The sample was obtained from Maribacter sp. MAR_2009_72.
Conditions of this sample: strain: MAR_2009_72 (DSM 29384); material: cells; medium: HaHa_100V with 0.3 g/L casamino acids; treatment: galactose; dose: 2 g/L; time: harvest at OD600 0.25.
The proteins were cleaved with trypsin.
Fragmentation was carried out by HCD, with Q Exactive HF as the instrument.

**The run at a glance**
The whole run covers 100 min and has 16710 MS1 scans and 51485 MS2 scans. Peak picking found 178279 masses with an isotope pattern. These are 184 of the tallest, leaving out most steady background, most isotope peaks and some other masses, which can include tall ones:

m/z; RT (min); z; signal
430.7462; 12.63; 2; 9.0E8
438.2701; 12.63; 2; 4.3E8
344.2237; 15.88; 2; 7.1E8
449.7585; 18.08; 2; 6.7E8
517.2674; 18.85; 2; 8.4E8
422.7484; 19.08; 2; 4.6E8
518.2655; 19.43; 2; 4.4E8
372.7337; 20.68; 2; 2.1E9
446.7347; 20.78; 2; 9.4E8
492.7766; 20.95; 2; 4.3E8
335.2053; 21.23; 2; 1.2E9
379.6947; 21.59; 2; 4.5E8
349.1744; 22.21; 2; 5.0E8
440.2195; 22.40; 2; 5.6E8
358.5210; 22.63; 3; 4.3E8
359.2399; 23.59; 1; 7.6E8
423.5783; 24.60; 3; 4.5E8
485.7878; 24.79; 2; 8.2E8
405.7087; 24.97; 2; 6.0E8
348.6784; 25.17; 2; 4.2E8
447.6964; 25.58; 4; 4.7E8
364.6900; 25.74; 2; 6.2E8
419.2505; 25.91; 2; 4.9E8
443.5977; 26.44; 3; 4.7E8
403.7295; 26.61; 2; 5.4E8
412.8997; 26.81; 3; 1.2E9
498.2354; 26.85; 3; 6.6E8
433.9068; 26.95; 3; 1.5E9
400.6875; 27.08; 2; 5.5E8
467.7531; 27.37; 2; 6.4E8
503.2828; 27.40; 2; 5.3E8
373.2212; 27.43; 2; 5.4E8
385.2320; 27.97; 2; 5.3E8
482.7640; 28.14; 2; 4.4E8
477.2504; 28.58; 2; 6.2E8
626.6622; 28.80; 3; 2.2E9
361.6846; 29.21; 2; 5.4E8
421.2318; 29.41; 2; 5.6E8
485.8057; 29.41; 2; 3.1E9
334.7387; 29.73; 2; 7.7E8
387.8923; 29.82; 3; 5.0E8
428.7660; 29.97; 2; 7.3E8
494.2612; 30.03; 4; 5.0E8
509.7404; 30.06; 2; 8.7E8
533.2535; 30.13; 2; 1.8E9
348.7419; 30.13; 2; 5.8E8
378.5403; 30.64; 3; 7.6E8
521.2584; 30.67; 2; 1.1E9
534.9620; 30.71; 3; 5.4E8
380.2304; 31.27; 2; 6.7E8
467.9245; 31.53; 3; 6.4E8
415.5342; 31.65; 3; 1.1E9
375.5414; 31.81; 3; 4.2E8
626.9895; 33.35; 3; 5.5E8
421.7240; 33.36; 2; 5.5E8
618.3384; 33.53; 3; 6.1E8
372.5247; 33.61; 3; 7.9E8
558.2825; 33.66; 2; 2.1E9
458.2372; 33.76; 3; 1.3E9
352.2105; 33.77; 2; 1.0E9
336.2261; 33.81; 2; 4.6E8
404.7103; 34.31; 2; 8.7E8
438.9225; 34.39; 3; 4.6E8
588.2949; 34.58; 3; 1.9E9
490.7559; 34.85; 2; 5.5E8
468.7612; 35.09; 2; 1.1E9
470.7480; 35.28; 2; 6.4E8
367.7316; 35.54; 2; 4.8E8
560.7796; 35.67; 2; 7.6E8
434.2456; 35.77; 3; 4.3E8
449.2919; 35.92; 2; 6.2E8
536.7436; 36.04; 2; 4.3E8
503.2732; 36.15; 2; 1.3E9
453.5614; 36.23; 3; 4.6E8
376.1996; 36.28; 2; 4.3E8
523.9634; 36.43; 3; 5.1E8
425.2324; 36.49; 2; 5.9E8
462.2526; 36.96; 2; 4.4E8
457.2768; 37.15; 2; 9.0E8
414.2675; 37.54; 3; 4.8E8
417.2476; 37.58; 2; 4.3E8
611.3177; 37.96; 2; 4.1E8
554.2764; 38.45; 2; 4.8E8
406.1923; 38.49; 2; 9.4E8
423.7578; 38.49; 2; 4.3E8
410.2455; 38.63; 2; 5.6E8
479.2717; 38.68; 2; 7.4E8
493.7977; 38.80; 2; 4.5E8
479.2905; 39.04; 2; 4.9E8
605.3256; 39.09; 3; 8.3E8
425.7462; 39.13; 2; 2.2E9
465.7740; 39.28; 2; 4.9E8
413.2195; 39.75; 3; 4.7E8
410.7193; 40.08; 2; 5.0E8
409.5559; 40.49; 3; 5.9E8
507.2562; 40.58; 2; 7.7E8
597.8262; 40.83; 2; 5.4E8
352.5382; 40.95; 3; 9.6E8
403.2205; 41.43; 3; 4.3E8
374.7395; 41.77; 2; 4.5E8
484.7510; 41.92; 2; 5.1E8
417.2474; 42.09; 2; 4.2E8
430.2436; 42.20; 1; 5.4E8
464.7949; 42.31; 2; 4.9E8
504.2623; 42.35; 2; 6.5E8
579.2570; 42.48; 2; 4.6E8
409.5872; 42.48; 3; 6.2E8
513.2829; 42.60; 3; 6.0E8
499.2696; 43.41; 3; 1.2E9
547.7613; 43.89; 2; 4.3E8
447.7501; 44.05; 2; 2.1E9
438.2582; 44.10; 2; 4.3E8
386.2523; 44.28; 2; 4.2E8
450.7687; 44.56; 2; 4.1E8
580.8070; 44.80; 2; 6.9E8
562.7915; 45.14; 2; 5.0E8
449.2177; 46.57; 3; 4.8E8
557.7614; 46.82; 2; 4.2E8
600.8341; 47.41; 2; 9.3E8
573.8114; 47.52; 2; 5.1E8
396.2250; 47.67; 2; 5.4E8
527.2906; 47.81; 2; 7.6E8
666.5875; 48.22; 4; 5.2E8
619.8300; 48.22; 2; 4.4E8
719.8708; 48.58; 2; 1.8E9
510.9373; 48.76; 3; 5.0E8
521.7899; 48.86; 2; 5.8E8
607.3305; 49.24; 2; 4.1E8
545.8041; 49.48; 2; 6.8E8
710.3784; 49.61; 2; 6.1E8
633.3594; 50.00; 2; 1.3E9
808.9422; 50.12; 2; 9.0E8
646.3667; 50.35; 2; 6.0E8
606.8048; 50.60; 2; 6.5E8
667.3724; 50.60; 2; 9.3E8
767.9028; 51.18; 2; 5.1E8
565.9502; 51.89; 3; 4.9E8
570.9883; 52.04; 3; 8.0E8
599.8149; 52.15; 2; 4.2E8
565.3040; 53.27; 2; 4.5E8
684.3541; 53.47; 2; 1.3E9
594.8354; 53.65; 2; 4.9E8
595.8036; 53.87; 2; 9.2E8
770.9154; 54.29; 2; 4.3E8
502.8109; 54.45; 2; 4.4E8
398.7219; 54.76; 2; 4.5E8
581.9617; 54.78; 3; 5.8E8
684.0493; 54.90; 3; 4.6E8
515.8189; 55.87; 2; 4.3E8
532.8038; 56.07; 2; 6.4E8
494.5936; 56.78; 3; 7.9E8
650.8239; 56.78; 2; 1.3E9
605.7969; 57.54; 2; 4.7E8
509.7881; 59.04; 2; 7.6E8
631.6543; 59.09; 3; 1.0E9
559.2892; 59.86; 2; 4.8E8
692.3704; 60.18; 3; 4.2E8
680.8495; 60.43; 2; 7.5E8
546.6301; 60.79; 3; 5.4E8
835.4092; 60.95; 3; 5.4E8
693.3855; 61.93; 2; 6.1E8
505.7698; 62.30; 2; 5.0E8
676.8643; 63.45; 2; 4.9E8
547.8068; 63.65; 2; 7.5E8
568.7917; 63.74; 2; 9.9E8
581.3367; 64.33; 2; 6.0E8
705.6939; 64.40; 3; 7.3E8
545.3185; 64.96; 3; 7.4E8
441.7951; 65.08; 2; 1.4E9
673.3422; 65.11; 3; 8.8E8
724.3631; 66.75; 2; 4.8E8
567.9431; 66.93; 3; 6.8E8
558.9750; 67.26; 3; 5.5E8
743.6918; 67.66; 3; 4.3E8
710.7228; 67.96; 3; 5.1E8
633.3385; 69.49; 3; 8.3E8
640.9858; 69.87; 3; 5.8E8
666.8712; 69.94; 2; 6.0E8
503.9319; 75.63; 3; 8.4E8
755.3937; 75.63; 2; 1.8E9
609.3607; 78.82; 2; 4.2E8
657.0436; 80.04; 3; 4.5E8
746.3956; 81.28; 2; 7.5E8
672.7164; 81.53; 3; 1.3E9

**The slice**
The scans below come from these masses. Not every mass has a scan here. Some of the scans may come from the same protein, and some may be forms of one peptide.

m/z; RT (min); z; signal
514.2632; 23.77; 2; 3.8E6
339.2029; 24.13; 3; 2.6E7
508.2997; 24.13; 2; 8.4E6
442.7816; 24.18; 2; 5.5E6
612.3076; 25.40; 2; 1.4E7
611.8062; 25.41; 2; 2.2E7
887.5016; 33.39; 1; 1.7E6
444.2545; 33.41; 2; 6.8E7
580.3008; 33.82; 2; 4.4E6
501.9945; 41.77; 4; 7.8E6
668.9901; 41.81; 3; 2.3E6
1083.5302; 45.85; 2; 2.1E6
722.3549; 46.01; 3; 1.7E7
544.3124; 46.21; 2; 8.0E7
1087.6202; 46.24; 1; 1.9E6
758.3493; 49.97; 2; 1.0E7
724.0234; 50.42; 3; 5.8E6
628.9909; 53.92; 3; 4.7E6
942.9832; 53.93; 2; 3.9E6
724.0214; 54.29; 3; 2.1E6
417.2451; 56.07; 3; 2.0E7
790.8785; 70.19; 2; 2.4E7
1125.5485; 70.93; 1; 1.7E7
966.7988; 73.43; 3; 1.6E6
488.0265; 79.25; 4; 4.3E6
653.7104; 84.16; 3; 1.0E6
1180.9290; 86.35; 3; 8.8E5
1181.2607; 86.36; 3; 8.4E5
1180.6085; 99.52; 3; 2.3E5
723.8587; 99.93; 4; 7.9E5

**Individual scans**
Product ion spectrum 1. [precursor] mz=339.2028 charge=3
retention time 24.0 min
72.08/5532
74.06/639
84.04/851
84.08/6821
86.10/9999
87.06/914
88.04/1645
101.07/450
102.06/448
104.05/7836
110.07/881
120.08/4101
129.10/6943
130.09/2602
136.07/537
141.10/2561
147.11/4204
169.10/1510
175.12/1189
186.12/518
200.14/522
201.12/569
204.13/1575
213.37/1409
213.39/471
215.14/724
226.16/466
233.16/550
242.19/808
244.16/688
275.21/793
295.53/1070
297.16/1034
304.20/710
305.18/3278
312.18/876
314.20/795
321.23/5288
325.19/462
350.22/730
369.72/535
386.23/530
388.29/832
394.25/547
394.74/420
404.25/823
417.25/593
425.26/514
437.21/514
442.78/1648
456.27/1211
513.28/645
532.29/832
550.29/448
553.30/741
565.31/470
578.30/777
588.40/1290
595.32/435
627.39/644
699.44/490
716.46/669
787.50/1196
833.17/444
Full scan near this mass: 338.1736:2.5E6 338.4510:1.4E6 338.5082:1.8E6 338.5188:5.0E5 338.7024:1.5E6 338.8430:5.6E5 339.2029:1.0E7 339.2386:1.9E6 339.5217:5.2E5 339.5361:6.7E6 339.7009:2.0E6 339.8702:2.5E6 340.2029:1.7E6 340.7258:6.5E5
Labelled peaks: 74.06 y1²⁺, 84.04 Q-NH3 immonium, 84.08 K-NH3 immonium, 86.10 L/I immonium, 101.07 Q immonium, 104.05 M immonium, 129.10 y1-H2O, 130.09 y1-NH3, 147.11 y1, 275.21 y2, 297.16 internal PAQ, 350.22 y6-NH3²⁺, 388.29 y3, 394.25 y7²⁺, 442.78 y8²⁺, 588.40 y5, 699.44 y6-NH3, 716.46 y6, 787.50 y7
Top hit: MPAQSLLKK
Certainty: 0.98
Runners-up: -
Source protein: CarboxypepD_reg-like domain-containing protein (SAMN05192545_0415, A0ABY0U1S0, Maribacter dokdonensis)

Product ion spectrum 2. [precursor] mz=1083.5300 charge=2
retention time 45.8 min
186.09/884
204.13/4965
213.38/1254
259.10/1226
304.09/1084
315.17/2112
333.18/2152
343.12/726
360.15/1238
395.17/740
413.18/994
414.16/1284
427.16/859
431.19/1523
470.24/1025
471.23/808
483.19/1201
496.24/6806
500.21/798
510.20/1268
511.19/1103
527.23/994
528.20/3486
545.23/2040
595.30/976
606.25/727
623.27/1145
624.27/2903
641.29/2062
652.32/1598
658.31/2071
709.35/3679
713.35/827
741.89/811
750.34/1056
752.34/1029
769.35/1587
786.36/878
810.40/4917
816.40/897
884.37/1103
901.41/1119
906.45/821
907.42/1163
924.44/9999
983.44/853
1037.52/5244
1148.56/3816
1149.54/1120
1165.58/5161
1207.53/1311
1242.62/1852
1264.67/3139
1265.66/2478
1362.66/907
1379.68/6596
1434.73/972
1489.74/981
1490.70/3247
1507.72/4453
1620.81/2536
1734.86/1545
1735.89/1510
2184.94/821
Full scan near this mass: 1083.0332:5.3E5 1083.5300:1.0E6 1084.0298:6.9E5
Labelled peaks: 186.09 internal NA, 204.13 y2, 259.10 internal SGN, 315.17 y3-H2O, 333.18 y3, 343.12 b4-NH3, 360.15 b4, 413.18 b5-H2O, 414.16 b5-NH3, 431.19 b5, 496.24 y4, 527.23 b6-H2O, 528.20 b6-NH3, 545.23 b6, 595.30 y5, 641.29 b7-NH3, 652.32 y6, 658.31 b7, 709.35 y7, 769.35 b8-NH3, 786.36 b8, 810.40 y8, 884.37 b9-NH3, 901.41 b9, 907.42 y9-NH3, 924.44 y9, 983.44 b10-NH3, 1037.52 y10, 1148.56 y11-NH3, 1165.58 y11, 1264.67 y12, 1362.66 y13-NH3, 1379.68 y13, 1489.74 y14-H2O, 1490.70 y14-NH3, 1507.72 y14, 1620.81 y15, 1734.86 y16
Top hit: TSGNANLQDVQINTGGVYEGK selected as M+1
Certainty: 0.99
Runners-up: -

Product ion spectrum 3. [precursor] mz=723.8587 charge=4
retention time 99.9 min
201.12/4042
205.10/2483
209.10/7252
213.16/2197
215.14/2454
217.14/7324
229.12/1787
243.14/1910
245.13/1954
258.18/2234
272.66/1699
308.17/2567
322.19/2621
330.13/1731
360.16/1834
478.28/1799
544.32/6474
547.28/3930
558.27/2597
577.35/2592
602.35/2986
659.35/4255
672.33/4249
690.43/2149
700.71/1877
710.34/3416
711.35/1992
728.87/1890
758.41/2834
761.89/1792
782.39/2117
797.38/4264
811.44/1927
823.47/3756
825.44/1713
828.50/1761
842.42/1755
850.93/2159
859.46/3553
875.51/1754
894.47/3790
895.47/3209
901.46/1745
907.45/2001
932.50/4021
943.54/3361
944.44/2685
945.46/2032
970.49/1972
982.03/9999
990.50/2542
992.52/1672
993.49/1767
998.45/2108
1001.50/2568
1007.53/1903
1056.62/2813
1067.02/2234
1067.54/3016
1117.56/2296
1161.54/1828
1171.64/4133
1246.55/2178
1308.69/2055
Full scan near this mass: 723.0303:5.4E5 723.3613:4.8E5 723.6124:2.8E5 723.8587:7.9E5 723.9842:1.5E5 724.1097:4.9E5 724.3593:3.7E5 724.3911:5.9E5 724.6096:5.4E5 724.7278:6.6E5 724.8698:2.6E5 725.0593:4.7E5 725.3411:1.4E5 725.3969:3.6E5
Labelled peaks: 205.10 b2, 272.66 y5²⁺, 308.17 internal VHA, 330.13 internal EEA, 544.32 y5, 659.35 y6, 758.41 y7, 782.39 y15²⁺, 842.42 y16-NH3²⁺, 850.93 y16²⁺, 859.46 y8, 990.50 y9, 1001.50 y19²⁺, 1067.02 y20²⁺, 1117.56 b21²⁺
Top hit: FGIEEALMTTVHATTATQMTVDGPSRK
Certainty: 0.90
Runners-up: -

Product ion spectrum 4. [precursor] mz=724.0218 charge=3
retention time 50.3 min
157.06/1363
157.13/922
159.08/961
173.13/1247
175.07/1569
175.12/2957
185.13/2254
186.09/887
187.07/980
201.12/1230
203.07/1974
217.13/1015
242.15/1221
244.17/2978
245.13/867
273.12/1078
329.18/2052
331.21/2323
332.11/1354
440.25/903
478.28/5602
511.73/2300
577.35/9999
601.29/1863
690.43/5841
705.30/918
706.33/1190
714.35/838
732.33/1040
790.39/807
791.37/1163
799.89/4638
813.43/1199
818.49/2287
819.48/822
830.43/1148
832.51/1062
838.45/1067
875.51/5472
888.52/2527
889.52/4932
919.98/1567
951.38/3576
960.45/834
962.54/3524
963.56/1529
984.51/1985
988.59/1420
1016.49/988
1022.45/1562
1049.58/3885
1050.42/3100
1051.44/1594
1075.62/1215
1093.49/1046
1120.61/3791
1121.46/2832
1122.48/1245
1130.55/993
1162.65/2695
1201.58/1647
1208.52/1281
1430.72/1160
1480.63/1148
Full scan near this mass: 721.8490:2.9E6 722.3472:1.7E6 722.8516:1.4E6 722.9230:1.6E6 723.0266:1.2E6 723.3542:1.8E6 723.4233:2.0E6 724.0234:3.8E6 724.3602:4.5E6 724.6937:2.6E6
Labelled peaks: 159.08 internal AS, 175.07 a2, 175.12 y1, 186.09 internal QG, 203.07 b2, 242.15 internal QI, 273.12 internal SGQ, 331.21 y3, 332.11 b3, 478.28 y4, 577.35 y5, 690.43 y6, 818.49 y7, 838.45 y16²⁺, 875.51 y8, 919.98 y17²⁺, 951.38 b8, 962.54 y9, 984.51 y18²⁺, 1049.58 y10, 1120.61 y11, 1208.52 b11, 1480.63 b14
Top hit: SDEYDRQGVASSGQIVFGVR
Certainty: 0.99
Runners-up: -

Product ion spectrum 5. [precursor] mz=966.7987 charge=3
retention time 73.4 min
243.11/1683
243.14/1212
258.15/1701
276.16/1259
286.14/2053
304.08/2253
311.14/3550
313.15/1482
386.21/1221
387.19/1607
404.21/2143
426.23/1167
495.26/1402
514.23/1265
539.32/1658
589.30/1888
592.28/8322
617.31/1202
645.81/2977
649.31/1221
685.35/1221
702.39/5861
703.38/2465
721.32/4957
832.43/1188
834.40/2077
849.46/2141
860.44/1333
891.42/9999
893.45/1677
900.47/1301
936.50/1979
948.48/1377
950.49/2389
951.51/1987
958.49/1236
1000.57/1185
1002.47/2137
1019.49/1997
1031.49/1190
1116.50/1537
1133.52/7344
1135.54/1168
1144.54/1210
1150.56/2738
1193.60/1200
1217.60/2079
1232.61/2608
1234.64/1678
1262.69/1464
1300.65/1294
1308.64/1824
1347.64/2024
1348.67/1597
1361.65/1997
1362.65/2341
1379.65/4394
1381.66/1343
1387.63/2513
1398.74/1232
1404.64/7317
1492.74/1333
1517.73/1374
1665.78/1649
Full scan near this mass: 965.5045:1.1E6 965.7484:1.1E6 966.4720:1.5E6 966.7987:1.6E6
Labelled peaks: -
Top hit: not identified

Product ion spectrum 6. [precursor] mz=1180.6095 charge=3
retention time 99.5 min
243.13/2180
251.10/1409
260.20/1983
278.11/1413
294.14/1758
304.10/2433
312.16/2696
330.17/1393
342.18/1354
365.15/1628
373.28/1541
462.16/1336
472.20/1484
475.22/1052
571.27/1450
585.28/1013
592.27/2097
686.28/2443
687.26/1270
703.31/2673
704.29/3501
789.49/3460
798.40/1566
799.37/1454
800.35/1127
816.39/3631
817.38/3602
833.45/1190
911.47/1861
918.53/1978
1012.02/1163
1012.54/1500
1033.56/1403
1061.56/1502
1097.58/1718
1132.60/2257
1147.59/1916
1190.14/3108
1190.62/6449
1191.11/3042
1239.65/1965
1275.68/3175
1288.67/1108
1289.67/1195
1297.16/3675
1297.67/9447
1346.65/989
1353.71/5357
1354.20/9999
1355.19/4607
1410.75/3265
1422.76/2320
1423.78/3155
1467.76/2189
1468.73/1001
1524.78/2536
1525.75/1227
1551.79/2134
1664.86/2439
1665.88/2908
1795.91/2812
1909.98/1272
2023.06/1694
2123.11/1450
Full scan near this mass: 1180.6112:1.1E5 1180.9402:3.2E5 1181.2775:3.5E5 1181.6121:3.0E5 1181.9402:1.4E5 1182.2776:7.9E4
Labelled peaks: 243.13 b2, 251.10 internal SY, 260.20 y2, 278.11 internal YN, 312.16 b3-H2O, 330.17 b3, 342.18 internal NNL, 365.15 internal SYN, 373.28 y3, 475.22 b4-H2O, 703.31 b6-H2O, 704.29 b6-NH3, 789.49 y7, 816.39 b7-H2O, 817.38 b7-NH3, 918.53 y8, 1012.02 y17²⁺, 1033.56 y9, 1061.56 y18²⁺, 1132.60 y20²⁺, 1147.59 y10, 1239.65 y22²⁺, 1275.68 y11, 1288.67 y23-NH3²⁺, 1297.16 y23²⁺, 1297.67 y23²⁺ M+1, 1353.71 y24²⁺, 1354.20 y24²⁺ M+1, 1422.76 y12, 1551.79 y13, 1664.86 y14, 1795.91 y15, 2023.06 y17
Top hit: ELSYNNLLDVDAAVNLMLEFKNDEPTFAILK
Certainty: 0.98
Runners-up: -

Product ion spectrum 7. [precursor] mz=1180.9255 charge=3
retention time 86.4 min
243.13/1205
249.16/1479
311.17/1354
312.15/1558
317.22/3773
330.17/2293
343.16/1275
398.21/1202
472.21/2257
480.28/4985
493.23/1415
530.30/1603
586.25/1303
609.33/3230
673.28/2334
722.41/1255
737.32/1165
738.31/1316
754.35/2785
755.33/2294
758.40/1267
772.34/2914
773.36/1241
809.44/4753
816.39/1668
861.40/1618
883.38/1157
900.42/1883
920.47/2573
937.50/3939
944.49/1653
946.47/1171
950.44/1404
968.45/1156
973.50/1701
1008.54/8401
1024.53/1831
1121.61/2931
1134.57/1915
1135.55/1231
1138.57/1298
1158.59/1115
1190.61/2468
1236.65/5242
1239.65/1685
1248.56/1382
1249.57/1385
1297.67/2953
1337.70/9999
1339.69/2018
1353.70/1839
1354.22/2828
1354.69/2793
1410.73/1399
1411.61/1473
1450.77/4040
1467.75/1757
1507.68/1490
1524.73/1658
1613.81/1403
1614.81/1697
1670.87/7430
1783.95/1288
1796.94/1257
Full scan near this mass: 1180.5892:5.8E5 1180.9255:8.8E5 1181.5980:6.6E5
Labelled peaks: 243.13 b2, 312.15 b3-H2O, 330.17 b3, 493.23 b4, 816.39 b7-H2O, 1190.61 y21²⁺, 1297.67 y23²⁺, 1354.22 y24²⁺, 1410.73 y25²⁺, 1467.75 y26²⁺
Top hit: ELSYNNLLDVDAAVN[+0.9840]LMLEFKNDEPTFAILK
Certainty: 0.30
Runners-up: ELSYNNLLDVDAAVNLMLEFKN[+0.9840]DEPTFAILK 0.05; anything else 0.65
Same sequence; the site is what is uncertain.

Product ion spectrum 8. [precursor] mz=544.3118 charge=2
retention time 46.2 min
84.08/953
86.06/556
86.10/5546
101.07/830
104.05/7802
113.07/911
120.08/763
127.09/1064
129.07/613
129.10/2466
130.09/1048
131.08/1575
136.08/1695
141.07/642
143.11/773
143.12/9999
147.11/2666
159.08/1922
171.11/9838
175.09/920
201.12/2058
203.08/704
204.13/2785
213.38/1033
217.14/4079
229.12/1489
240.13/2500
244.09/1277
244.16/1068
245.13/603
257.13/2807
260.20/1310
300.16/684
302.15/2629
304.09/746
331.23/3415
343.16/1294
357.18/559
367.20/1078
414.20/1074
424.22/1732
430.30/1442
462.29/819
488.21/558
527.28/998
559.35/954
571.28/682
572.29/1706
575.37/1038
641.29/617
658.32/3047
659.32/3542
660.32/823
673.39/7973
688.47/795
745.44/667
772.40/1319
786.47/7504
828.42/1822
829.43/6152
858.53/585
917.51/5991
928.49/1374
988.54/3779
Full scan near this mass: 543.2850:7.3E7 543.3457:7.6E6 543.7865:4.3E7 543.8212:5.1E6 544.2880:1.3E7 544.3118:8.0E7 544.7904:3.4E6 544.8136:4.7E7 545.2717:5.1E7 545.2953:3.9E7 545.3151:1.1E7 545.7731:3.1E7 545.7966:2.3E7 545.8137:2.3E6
Labelled peaks: 84.08 K-NH3 immonium, 86.10 L/I immonium, 104.05 M immonium, 129.10 y1-H2O, 130.09 y1-NH3, 143.12 a2, 147.11 y1, 171.11 b2, 175.09 internal AM-CO, 201.12 internal EV-CO, 203.08 internal AM, 229.12 internal EV, 244.09 internal NE, 260.20 y2, 302.15 b3, 331.23 y3, 343.16 internal NEV, 357.18 internal LNE, 414.20 internal NEVA, 430.30 y4, 488.21 internal MLNE, 559.35 y5, 641.29 b6-NH3, 658.32 b6, 673.39 y6, 786.47 y7, 828.42 b8, 917.51 y8, 988.54 y9
Top hit: VAMLNEVALK
Certainty: 0.99
Runners-up: -

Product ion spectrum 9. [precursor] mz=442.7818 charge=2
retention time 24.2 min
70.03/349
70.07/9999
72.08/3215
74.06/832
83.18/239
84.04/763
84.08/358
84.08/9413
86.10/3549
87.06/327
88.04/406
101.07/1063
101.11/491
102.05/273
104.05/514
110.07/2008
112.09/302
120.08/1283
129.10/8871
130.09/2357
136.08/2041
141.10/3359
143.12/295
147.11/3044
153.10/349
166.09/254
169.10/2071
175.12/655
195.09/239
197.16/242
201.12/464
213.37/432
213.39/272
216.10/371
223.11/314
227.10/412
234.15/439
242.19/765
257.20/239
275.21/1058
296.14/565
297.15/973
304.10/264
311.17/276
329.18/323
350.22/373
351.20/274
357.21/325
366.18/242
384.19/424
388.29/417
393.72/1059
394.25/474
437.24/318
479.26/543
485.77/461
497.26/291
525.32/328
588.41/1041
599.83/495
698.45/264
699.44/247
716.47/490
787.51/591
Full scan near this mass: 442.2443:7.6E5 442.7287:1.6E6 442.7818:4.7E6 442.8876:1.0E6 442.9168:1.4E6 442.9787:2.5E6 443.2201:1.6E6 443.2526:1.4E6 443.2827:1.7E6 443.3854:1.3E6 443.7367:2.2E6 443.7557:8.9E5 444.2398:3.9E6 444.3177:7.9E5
Against scan 1, this peptide measures about 131.04 Da lighter. Recurring here: that scan's y1, y2, y3, y5, y6, y7 and y7²⁺.
Labelled peaks: 70.07 P immonium, 84.04 Q-NH3 immonium, 84.08 K-NH3 immonium, 86.10 L/I immonium, 101.07 Q immonium, 101.11 K immonium, 129.10 y1-H2O, 130.09 y1-NH3, 141.10 a2, 147.11 y1, 169.10 b2, 201.12 internal SL, 216.10 internal QS, 242.19 internal LK, 257.20 y2-H2O, 275.21 y2, 297.15 b3, 311.17 internal QSL-H2O, 329.18 internal QSL, 350.22 y6-NH3²⁺, 366.18 b4-H2O, 384.19 b4, 388.29 y3, 394.25 y7²⁺, 479.26 b5-H2O, 588.41 y5, 698.45 y6-H2O, 699.44 y6-NH3, 716.47 y6, 787.51 y7
Top hit: PAQSLLKK
Certainty: 0.99
Runners-up: -
Source protein: CarboxypepD_reg-like domain-containing protein (SAMN05192545_0415, A0ABY0U1S0, Maribacter dokdonensis)

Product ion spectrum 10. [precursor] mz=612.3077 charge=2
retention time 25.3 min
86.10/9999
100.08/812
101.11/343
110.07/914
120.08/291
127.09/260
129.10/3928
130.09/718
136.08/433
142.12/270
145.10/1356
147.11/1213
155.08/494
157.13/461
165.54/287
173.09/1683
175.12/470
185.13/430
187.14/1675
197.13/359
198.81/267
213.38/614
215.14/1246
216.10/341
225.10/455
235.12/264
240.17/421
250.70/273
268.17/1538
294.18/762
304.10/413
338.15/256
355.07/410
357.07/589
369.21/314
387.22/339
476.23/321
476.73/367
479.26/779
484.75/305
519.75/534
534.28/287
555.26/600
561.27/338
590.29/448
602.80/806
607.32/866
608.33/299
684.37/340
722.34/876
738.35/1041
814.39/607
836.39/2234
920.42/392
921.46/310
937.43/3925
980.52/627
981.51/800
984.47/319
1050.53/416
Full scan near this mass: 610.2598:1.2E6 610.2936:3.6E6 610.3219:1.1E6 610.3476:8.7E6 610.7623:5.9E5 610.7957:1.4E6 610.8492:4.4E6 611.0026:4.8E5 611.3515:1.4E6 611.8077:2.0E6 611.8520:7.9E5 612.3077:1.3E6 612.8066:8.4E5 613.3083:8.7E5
Labelled peaks: 86.10 L/I immonium, 101.11 K immonium, 120.08 F immonium, 129.10 y1-H2O, 130.09 y1-NH3, 145.10 a2, 147.11 y1, 155.08 b2-H2O, 173.09 b2, 187.14 internal TI-CO, 197.13 internal TI-H2O, 215.14 internal TI, 216.10 internal TN, 268.17 b3-H2O, 294.18 y2, 369.21 b4-H2O, 387.22 b4, 479.26 y4, 590.29 y5-NH3, 602.80 parent-H2O²⁺, 607.32 y5, 722.34 y6, 836.39 y7, 937.43 y8
Top hit: ATITNDQGQFK selected as M+1
Certainty: 0.99
Runners-up: -
Source protein: CarboxypepD_reg-like domain-containing protein (SAMN05192545_0415, A0ABY0U1S0, Maribacter dokdonensis)

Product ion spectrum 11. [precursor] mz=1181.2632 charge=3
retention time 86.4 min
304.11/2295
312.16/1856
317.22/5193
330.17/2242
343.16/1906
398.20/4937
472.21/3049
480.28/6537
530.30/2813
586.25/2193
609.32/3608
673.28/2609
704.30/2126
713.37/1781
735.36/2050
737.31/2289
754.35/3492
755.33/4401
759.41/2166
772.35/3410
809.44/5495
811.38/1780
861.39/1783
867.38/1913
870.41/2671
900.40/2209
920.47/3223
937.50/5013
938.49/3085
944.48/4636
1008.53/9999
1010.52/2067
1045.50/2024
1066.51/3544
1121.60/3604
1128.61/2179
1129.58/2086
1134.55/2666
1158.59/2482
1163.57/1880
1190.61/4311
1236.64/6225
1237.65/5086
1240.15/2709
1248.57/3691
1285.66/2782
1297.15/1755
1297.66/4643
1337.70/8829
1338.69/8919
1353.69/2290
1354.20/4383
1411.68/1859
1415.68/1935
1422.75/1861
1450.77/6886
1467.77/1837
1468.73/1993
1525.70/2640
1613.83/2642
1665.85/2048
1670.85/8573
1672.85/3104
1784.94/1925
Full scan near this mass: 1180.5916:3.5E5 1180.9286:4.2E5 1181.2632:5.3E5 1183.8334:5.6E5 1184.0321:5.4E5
Labelled peaks: 312.16 b3-H2O, 330.17 b3, 704.30 b6-NH3, 1129.58 y10-H2O, 1190.61 y21²⁺, 1240.15 y22²⁺, 1297.66 y23²⁺, 1354.20 y24²⁺, 1467.77 y26²⁺
Top hit: ELSYNNLLDVDAAVN[+0.9840]LMLEFKNDEPTFAILK selected as M+1
Certainty: 0.50
Runners-up: ELSYNNLLDVDAAVNLMLEFKN[+0.9840]DEPTFAILK selected as M+1 0.05; anything else 0.45

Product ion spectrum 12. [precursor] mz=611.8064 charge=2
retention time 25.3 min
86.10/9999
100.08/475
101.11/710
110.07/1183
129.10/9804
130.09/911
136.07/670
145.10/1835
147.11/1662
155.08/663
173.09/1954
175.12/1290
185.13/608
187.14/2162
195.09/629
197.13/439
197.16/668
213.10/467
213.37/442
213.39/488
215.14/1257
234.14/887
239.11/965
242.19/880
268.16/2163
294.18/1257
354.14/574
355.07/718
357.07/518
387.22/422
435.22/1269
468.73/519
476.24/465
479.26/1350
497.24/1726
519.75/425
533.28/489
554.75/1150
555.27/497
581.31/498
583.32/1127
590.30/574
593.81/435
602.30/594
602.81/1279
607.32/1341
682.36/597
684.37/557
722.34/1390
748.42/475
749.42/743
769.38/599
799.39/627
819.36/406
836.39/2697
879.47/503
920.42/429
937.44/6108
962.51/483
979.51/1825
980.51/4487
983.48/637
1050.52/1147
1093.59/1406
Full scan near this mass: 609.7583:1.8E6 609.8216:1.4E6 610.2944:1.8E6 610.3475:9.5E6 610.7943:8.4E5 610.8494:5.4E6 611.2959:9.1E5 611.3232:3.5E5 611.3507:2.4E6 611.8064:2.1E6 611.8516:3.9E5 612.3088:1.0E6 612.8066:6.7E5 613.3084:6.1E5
Labelled peaks: 86.10 L/I immonium, 101.11 K immonium, 129.10 y1-H2O, 130.09 y1-NH3, 145.10 a2, 147.11 y1, 155.08 b2-H2O, 173.09 b2, 187.14 internal TI-CO, 197.13 internal TI-H2O, 215.14 internal TI, 268.16 b3-H2O, 294.18 y2, 387.22 b4, 479.26 y4, 590.30 y5-NH3, 607.32 y5, 722.34 y6, 819.36 y7-NH3, 836.39 y7, 920.42 y8-NH3, 937.44 y8, 1050.52 y9
Top hit: ATITNDQGQFK
Certainty: 0.99
Runners-up: -
Source protein: CarboxypepD_reg-like domain-containing protein (SAMN05192545_0415, A0ABY0U1S0, Maribacter dokdonensis)

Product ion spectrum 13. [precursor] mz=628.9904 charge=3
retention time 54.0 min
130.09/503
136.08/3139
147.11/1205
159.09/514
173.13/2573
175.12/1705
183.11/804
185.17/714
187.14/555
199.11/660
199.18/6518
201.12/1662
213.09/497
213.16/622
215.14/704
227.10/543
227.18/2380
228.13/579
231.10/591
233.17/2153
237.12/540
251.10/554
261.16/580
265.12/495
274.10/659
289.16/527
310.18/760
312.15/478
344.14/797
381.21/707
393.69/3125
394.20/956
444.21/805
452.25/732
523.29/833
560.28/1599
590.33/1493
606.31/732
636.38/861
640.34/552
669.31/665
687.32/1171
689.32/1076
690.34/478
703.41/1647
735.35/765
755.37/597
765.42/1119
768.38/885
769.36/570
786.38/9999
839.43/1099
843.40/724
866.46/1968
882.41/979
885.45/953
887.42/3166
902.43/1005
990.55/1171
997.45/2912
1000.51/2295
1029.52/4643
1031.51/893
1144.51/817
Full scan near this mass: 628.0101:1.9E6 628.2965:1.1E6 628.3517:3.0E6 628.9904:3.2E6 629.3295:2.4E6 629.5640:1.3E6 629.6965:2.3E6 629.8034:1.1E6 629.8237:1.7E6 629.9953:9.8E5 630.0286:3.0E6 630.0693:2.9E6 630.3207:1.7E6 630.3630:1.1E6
Labelled peaks: 173.13 a2, 175.12 y1, 183.11 b2-H2O, 201.12 b2, 312.15 b3-H2O, 344.14 internal DEV, 393.69 y6²⁺, 444.21 y7²⁺, 560.28 y4, 669.31 b6-H2O, 687.32 b6, 689.32 y5, 768.38 b7-H2O, 786.38 b7, 885.45 b8, 887.42 y7, 1000.51 y8
Top hit: VTELDEVVITPEQQER
Certainty: 0.99
Runners-up: -
Source protein: CarboxypepD_reg-like domain-containing protein (SAMN05192545_0415, A0ABY0U1S0, Maribacter dokdonensis)

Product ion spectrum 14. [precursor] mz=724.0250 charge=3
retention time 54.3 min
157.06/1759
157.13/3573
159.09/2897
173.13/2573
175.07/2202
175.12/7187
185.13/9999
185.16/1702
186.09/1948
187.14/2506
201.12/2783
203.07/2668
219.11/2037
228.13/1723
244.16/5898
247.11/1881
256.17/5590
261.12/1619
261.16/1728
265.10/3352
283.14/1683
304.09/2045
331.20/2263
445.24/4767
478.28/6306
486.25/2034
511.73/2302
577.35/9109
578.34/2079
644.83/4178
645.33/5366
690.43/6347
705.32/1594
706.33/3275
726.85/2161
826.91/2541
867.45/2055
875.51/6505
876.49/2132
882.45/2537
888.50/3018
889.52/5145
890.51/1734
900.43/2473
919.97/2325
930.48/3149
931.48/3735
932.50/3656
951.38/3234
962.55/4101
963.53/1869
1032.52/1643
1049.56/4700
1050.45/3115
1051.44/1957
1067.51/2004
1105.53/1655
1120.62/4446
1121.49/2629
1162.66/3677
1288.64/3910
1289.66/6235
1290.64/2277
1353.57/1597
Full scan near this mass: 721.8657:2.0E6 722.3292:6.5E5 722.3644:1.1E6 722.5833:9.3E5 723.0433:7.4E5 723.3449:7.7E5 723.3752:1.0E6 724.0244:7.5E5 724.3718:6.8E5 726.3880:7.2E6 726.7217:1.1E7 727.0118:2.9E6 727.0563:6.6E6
The same precursor as scan 4, but 4 min later. The peaks in common include scan 4's y4, y5, y6, y8, y9, y10, y11 and y17²⁺.
Labelled peaks: 175.07 a2, 175.12 y1, 203.07 b2, 228.13 internal GVA, 331.20 y3, 478.28 y4, 577.35 y5, 690.43 y6, 875.51 y8, 919.97 y17²⁺, 951.38 b8, 962.55 y9, 1049.56 y10, 1050.45 b9, 1120.62 y11, 1121.49 b10
Top hit: SDEYDRQGVASSGQIVFGVR
Certainty: 0.99
Runners-up: -

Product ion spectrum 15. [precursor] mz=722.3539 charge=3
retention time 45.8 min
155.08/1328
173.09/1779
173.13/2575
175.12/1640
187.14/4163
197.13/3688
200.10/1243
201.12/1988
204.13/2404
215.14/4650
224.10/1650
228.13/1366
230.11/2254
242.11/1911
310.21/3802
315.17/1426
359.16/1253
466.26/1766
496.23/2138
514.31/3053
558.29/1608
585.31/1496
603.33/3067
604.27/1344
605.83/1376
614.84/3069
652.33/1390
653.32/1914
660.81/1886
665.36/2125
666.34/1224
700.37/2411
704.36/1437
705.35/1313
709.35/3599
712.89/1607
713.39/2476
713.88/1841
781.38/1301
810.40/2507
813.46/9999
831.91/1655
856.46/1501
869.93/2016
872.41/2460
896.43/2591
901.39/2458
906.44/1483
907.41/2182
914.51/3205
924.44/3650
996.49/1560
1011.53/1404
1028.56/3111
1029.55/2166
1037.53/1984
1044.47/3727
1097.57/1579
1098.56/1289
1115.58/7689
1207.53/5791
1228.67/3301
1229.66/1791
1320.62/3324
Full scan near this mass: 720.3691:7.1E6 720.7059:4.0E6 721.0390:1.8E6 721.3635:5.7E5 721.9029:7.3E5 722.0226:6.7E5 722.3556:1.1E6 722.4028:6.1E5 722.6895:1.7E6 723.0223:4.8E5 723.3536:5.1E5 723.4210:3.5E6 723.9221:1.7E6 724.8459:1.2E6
Labelled peaks: 204.13 y2, 315.17 y3-H2O, 496.23 y4, 652.33 y6, 709.35 y7, 810.40 y8, 901.39 b9, 907.41 y9-NH3, 924.44 y9, 1037.53 y10
Top hit: TSGNANLQDVQINTGGVYEGK
Certainty: 0.90
Runners-up: -

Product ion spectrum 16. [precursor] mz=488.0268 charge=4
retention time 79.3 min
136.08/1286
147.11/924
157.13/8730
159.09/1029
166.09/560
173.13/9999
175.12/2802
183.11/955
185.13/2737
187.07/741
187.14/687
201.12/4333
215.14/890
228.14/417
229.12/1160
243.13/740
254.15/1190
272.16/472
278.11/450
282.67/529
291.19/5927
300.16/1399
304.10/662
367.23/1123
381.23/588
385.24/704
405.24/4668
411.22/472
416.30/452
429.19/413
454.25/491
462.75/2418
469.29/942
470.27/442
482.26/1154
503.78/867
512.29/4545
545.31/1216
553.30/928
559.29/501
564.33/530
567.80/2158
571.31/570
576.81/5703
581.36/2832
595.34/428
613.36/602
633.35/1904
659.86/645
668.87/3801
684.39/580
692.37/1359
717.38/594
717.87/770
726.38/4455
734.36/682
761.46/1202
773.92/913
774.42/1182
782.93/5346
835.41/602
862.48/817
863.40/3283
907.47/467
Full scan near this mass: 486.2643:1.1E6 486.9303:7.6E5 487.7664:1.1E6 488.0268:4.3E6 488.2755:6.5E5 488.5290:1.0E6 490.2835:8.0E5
Labelled peaks: 157.13 a2, 173.13 internal IS-CO, 175.12 y1, 183.11 internal IS-H2O, 185.13 b2, 187.07 internal DA, 201.12 internal IS, 215.14 internal LE-CO, 229.12 internal LD, 243.13 internal LE, 254.15 b3-H2O, 272.16 b3, 282.67 y4-NH3²⁺, 291.19 y4²⁺, 300.16 internal LDA, 367.23 b4-H2O, 385.24 b4, 405.24 y6²⁺, 462.75 y7²⁺, 470.27 y16⁴⁺, 503.78 y8-NH3²⁺, 512.29 y8²⁺, 564.33 y4-NH3, 567.80 y9-H2O²⁺, 576.81 y9²⁺, 581.36 y4, 595.34 b6-H2O, 613.36 b6, 633.35 y10²⁺, 659.86 y11-H2O²⁺, 668.87 y11²⁺, 684.39 b7, 717.38 y12-H2O²⁺, 717.87 y12-NH3²⁺, 726.38 y12²⁺, 773.92 y13-H2O²⁺, 774.42 y13-NH3²⁺, 782.93 y13²⁺, 907.47 y7-NH3
Top hit: AISILDALEVDLDHLRR
Certainty: 0.99
Runners-up: -

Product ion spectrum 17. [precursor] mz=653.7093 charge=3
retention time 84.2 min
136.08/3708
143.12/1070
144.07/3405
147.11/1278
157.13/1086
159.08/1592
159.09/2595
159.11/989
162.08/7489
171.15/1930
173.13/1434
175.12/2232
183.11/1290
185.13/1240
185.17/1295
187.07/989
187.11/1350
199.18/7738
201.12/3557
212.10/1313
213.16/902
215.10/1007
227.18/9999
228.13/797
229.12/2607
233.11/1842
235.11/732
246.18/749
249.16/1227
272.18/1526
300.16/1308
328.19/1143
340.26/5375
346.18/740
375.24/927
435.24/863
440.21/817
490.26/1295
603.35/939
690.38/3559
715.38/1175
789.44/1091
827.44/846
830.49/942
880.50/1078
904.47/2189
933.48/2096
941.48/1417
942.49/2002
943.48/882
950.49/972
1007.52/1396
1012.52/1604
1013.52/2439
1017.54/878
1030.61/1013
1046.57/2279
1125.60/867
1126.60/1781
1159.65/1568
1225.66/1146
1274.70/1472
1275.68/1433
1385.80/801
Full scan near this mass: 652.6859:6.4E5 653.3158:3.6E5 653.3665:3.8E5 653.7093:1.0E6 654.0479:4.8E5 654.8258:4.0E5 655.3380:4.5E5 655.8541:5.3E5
Labelled peaks: 175.12 y1, 199.18 a2, 227.18 b2, 328.19 internal LDV, 340.26 b3, 375.24 y3, 490.26 y4, 603.35 y5, 690.38 y6, 789.44 y7, 904.47 y8, 1017.54 y9
Top hit: ILLTDIAEALDVSIDTVR selected as M+2
Certainty: 0.90
Runners-up: -

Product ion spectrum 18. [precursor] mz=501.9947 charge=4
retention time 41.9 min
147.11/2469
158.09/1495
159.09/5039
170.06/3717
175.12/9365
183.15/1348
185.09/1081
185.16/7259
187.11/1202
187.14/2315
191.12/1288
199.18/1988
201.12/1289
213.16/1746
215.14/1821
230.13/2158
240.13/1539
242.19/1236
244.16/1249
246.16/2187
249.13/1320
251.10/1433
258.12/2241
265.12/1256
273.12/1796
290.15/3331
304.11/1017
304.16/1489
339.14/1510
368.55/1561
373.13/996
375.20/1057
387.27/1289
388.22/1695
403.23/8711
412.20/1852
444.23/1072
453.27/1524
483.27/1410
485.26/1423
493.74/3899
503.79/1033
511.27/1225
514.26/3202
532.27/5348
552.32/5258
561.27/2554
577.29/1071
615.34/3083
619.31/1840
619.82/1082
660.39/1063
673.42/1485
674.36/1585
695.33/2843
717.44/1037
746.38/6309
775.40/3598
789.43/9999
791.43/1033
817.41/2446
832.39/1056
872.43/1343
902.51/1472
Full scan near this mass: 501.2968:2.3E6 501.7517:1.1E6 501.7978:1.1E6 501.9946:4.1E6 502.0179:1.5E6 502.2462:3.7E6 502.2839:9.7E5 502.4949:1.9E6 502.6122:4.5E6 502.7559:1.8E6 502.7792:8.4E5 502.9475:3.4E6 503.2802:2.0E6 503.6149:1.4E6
Labelled peaks: 158.09 y1-NH3, 175.12 y1, 242.19 b2, 273.12 y2-NH3, 290.15 y2, 373.13 internal NEE, 403.23 y3, 514.26 y4-H2O, 532.27 y4, 695.33 y5
Top hit: LKNEEFKEYEYEIDR
Certainty: 0.90
Runners-up: -

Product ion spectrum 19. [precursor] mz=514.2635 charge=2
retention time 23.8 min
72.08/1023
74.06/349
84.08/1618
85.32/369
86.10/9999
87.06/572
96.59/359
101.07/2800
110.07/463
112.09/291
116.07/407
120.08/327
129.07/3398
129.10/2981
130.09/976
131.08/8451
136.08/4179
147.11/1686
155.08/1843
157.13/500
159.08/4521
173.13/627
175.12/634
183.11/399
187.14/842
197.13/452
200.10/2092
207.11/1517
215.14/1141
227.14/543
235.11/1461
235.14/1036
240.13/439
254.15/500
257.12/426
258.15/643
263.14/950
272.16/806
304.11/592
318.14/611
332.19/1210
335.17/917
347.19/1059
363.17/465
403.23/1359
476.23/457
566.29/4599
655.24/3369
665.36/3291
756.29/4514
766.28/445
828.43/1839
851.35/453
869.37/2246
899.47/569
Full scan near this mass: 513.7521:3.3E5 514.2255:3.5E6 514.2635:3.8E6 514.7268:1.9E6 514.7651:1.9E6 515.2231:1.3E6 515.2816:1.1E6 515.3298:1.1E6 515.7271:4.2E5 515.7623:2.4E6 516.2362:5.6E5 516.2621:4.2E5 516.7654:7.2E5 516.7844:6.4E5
Labelled peaks: 72.08 V immonium, 84.08 K-NH3 immonium, 101.07 a2, 129.07 b2, 129.10 y1-H2O, 130.09 y1-NH3, 136.08 Y immonium, 147.11 y1, 200.10 b3, 257.12 internal AGQ, 258.15 y2-NH3, 332.19 y3, 335.17 a4, 363.17 b4, 403.23 y4, 566.29 y5, 665.36 y6, 828.43 y7, 899.47 y8
Top hit: GAAYVYAGQK
Certainty: 0.99
Runners-up: -

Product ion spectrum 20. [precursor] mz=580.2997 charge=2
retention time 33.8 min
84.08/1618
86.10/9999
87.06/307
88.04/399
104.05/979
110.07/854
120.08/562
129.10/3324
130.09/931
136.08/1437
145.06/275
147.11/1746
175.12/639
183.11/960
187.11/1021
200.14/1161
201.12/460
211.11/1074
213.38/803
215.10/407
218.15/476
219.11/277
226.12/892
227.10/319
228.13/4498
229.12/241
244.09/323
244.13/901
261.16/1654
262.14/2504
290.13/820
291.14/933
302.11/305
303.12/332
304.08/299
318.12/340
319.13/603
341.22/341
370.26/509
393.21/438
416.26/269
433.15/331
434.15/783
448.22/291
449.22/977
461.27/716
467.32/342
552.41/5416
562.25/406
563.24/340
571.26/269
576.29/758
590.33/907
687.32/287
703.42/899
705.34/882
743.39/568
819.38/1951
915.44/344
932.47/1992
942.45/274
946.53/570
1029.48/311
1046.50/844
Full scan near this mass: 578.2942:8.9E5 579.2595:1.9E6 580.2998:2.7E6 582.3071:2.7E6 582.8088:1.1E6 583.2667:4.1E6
Labelled peaks: 84.08 K-NH3 immonium, 86.10 L/I immonium, 87.06 N immonium, 88.04 D immonium, 129.10 y1-H2O, 130.09 y1-NH3, 147.11 y1, 183.11 internal SI-H2O, 200.14 a2, 201.12 internal SI, 211.11 b2-NH3, 228.13 b2, 244.09 internal NE, 244.13 y2-NH3, 261.16 y2, 341.22 b3, 461.27 y4, 576.29 y5, 687.32 y6-H2O, 705.34 y6, 819.38 y7, 915.44 y8-NH3, 932.47 y8, 1029.48 y9-NH3, 1046.50 y9
Top hit: INLNEDSINK
Certainty: 0.99
Runners-up: -

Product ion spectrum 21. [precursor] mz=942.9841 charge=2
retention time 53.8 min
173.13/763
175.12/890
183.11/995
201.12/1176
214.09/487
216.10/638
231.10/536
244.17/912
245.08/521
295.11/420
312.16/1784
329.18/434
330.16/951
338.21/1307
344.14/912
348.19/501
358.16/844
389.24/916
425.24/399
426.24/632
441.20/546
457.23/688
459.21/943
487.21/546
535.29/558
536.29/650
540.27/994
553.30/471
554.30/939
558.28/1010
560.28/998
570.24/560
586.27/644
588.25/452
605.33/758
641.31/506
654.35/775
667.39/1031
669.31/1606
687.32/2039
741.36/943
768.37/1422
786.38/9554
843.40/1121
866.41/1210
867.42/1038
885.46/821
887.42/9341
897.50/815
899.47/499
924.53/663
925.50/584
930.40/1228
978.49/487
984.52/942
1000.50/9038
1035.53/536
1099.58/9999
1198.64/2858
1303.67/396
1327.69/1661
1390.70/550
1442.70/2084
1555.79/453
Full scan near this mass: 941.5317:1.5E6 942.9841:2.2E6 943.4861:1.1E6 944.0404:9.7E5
The same neutral mass as scan 13, at another charge and at about the same time. Shared peaks include scan 13's b2, b6, b7, b8, y1, y4, y7 and y8.
Labelled peaks: 173.13 a2, 175.12 y1, 183.11 b2-H2O, 201.12 b2, 231.10 internal TE, 245.08 internal DE, 312.16 b3-H2O, 330.16 b3, 344.14 internal DEV, 358.16 internal ELD, 425.24 b4-H2O, 457.23 internal LDEV, 540.27 b5-H2O, 558.28 b5, 560.28 y4, 669.31 b6-H2O, 687.32 b6, 768.37 b7-H2O, 786.38 b7, 885.46 b8, 887.42 y7, 1000.50 y8, 1099.58 b10, 1198.64 y10, 1327.69 y11, 1442.70 y12, 1555.79 y13
Top hit: VTELDEVVITPEQQER
Certainty: 0.99
Runners-up: -
Source protein: CarboxypepD_reg-like domain-containing protein (SAMN05192545_0415, A0ABY0U1S0, Maribacter dokdonensis)

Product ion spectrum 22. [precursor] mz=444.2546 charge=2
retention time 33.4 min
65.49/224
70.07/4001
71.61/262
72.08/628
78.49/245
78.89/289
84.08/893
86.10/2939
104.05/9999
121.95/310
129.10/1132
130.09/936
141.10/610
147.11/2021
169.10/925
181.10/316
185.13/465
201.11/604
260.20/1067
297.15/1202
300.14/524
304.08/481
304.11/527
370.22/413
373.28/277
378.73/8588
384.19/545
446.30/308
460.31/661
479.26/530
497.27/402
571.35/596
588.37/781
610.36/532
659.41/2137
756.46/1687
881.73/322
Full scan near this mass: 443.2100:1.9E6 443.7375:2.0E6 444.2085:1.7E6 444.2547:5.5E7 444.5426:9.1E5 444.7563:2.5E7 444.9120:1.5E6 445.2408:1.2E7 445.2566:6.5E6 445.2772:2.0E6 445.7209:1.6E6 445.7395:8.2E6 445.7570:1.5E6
Compared with scan 1, the neutral mass is about 128.09 Da lighter. Recurring here: scan 1's y1. Shifted by that mass, divided by the ion's charge: scan 1's y3 to 260.20 (y2 here), y5 to 460.31 (y4 here), y6 to 588.37 (y5 here), y7 to 659.41 (y6 here), y8²⁺ to 378.73 (y7²⁺ here).
Labelled peaks: 70.07 P immonium, 84.08 K-NH3 immonium, 86.10 L/I immonium, 104.05 M immonium, 129.10 y1-H2O, 130.09 y1-NH3, 141.10 internal PA-CO, 147.11 y1, 169.10 internal PA, 201.11 a2, 260.20 y2, 297.15 internal PAQ, 300.14 b3, 370.22 y7-NH3²⁺, 373.28 y3, 378.73 y7²⁺, 384.19 internal PAQS, 460.31 y4, 497.27 internal PAQSL, 571.35 y5-NH3, 588.37 y5, 659.41 y6, 756.46 y7
Top hit: MPAQSLLK
Certainty: 0.99
Runners-up: -
Source protein: CarboxypepD_reg-like domain-containing protein (SAMN05192545_0415, A0ABY0U1S0, Maribacter dokdonensis)

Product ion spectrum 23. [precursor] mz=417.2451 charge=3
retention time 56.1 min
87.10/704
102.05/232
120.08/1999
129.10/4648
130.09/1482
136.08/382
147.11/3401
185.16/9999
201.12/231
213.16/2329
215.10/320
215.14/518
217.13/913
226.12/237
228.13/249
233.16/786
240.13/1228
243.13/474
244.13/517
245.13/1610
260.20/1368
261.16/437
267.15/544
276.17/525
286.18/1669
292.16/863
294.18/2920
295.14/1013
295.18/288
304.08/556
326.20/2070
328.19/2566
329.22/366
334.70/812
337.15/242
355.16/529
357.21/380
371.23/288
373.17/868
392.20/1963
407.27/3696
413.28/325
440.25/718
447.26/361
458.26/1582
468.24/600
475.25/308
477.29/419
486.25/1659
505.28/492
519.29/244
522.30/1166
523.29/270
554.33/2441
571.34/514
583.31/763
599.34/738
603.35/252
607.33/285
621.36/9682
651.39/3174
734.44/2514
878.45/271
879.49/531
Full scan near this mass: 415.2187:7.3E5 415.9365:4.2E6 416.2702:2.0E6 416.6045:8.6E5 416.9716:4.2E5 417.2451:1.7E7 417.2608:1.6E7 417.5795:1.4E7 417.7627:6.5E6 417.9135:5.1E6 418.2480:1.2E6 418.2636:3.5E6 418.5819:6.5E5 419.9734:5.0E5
Labelled peaks: 102.05 E immonium, 120.08 F immonium, 129.10 y1-H2O, 130.09 y1-NH3, 147.11 y1, 215.14 a2, 243.13 b2, 260.20 y2, 326.20 y5²⁺, 355.16 internal EKD-H2O, 357.21 internal KDI, 371.23 b3, 373.17 internal EKD, 392.20 internal PFF, 407.27 y3, 440.25 y7²⁺, 458.26 a4, 468.24 b4-H2O, 486.25 b4, 505.28 internal IPFF, 554.33 y4, 599.34 b5, 651.39 y5, 879.49 y7
Top hit: IEKDIPFFLK
Certainty: 0.99
Runners-up: -

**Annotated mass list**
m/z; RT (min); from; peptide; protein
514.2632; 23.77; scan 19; GAAYVYAGQK; -
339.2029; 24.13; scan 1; MPAQSLLKK; CarboxypepD_reg-like domain-containing protein (A0ABY0U1S0)
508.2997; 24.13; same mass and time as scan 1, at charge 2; MPAQSLLKK; CarboxypepD_reg-like domain-containing protein (A0ABY0U1S0)
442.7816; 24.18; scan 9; PAQSLLKK; CarboxypepD_reg-like domain-containing protein (A0ABY0U1S0)
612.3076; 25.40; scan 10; ATITNDQGQFK selected as M+1; CarboxypepD_reg-like domain-containing protein (A0ABY0U1S0)
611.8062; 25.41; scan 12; ATITNDQGQFK; CarboxypepD_reg-like domain-containing protein (A0ABY0U1S0)
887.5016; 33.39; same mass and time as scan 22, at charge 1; MPAQSLLK; CarboxypepD_reg-like domain-containing protein (A0ABY0U1S0)
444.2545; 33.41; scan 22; MPAQSLLK; CarboxypepD_reg-like domain-containing protein (A0ABY0U1S0)
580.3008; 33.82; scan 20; INLNEDSINK; -
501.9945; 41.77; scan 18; LKNEEFKEYEYEIDR; -
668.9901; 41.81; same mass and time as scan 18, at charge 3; LKNEEFKEYEYEIDR; -
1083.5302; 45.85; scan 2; TSGNANLQDVQINTGGVYEGK selected as M+1; -
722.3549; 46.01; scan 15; TSGNANLQDVQINTGGVYEGK; -
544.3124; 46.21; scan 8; VAMLNEVALK; -
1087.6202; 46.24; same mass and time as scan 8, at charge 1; VAMLNEVALK; -
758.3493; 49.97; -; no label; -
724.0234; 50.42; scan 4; SDEYDRQGVASSGQIVFGVR; -
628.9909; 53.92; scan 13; VTELDEVVITPEQQER; CarboxypepD_reg-like domain-containing protein (A0ABY0U1S0)
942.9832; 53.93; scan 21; VTELDEVVITPEQQER; CarboxypepD_reg-like domain-containing protein (A0ABY0U1S0)
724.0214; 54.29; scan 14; SDEYDRQGVASSGQIVFGVR; -
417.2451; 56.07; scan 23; IEKDIPFFLK; -
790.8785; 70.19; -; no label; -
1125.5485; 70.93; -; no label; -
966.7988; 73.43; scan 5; no label; -
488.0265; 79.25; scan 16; AISILDALEVDLDHLRR; -
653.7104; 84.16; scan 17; ILLTDIAEALDVSIDTVR selected as M+2; -
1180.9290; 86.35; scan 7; ELSYNNLLDVDAAVN[+0.9840]LMLEFKNDEPTFAILK (only a guess); -
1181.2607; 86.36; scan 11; ELSYNNLLDVDAAVN[+0.9840]LMLEFKNDEPTFAILK selected as M+1 (uncertain); -
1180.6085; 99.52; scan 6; ELSYNNLLDVDAAVNLMLEFKNDEPTFAILK; -
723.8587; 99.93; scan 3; FGIEEALMTTVHATTATQMTVDGPSRK; -

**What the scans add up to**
- Scans 1, 9, 10, 12, 13, 21 and 22: 5 peptides of CarboxypepD_reg-like domain-containing protein (SAMN05192545_0415, A0ABY0U1S0, Maribacter dokdonensis). These scans cover residues 51-61, 102-117 and 215-223 of its 247 residues.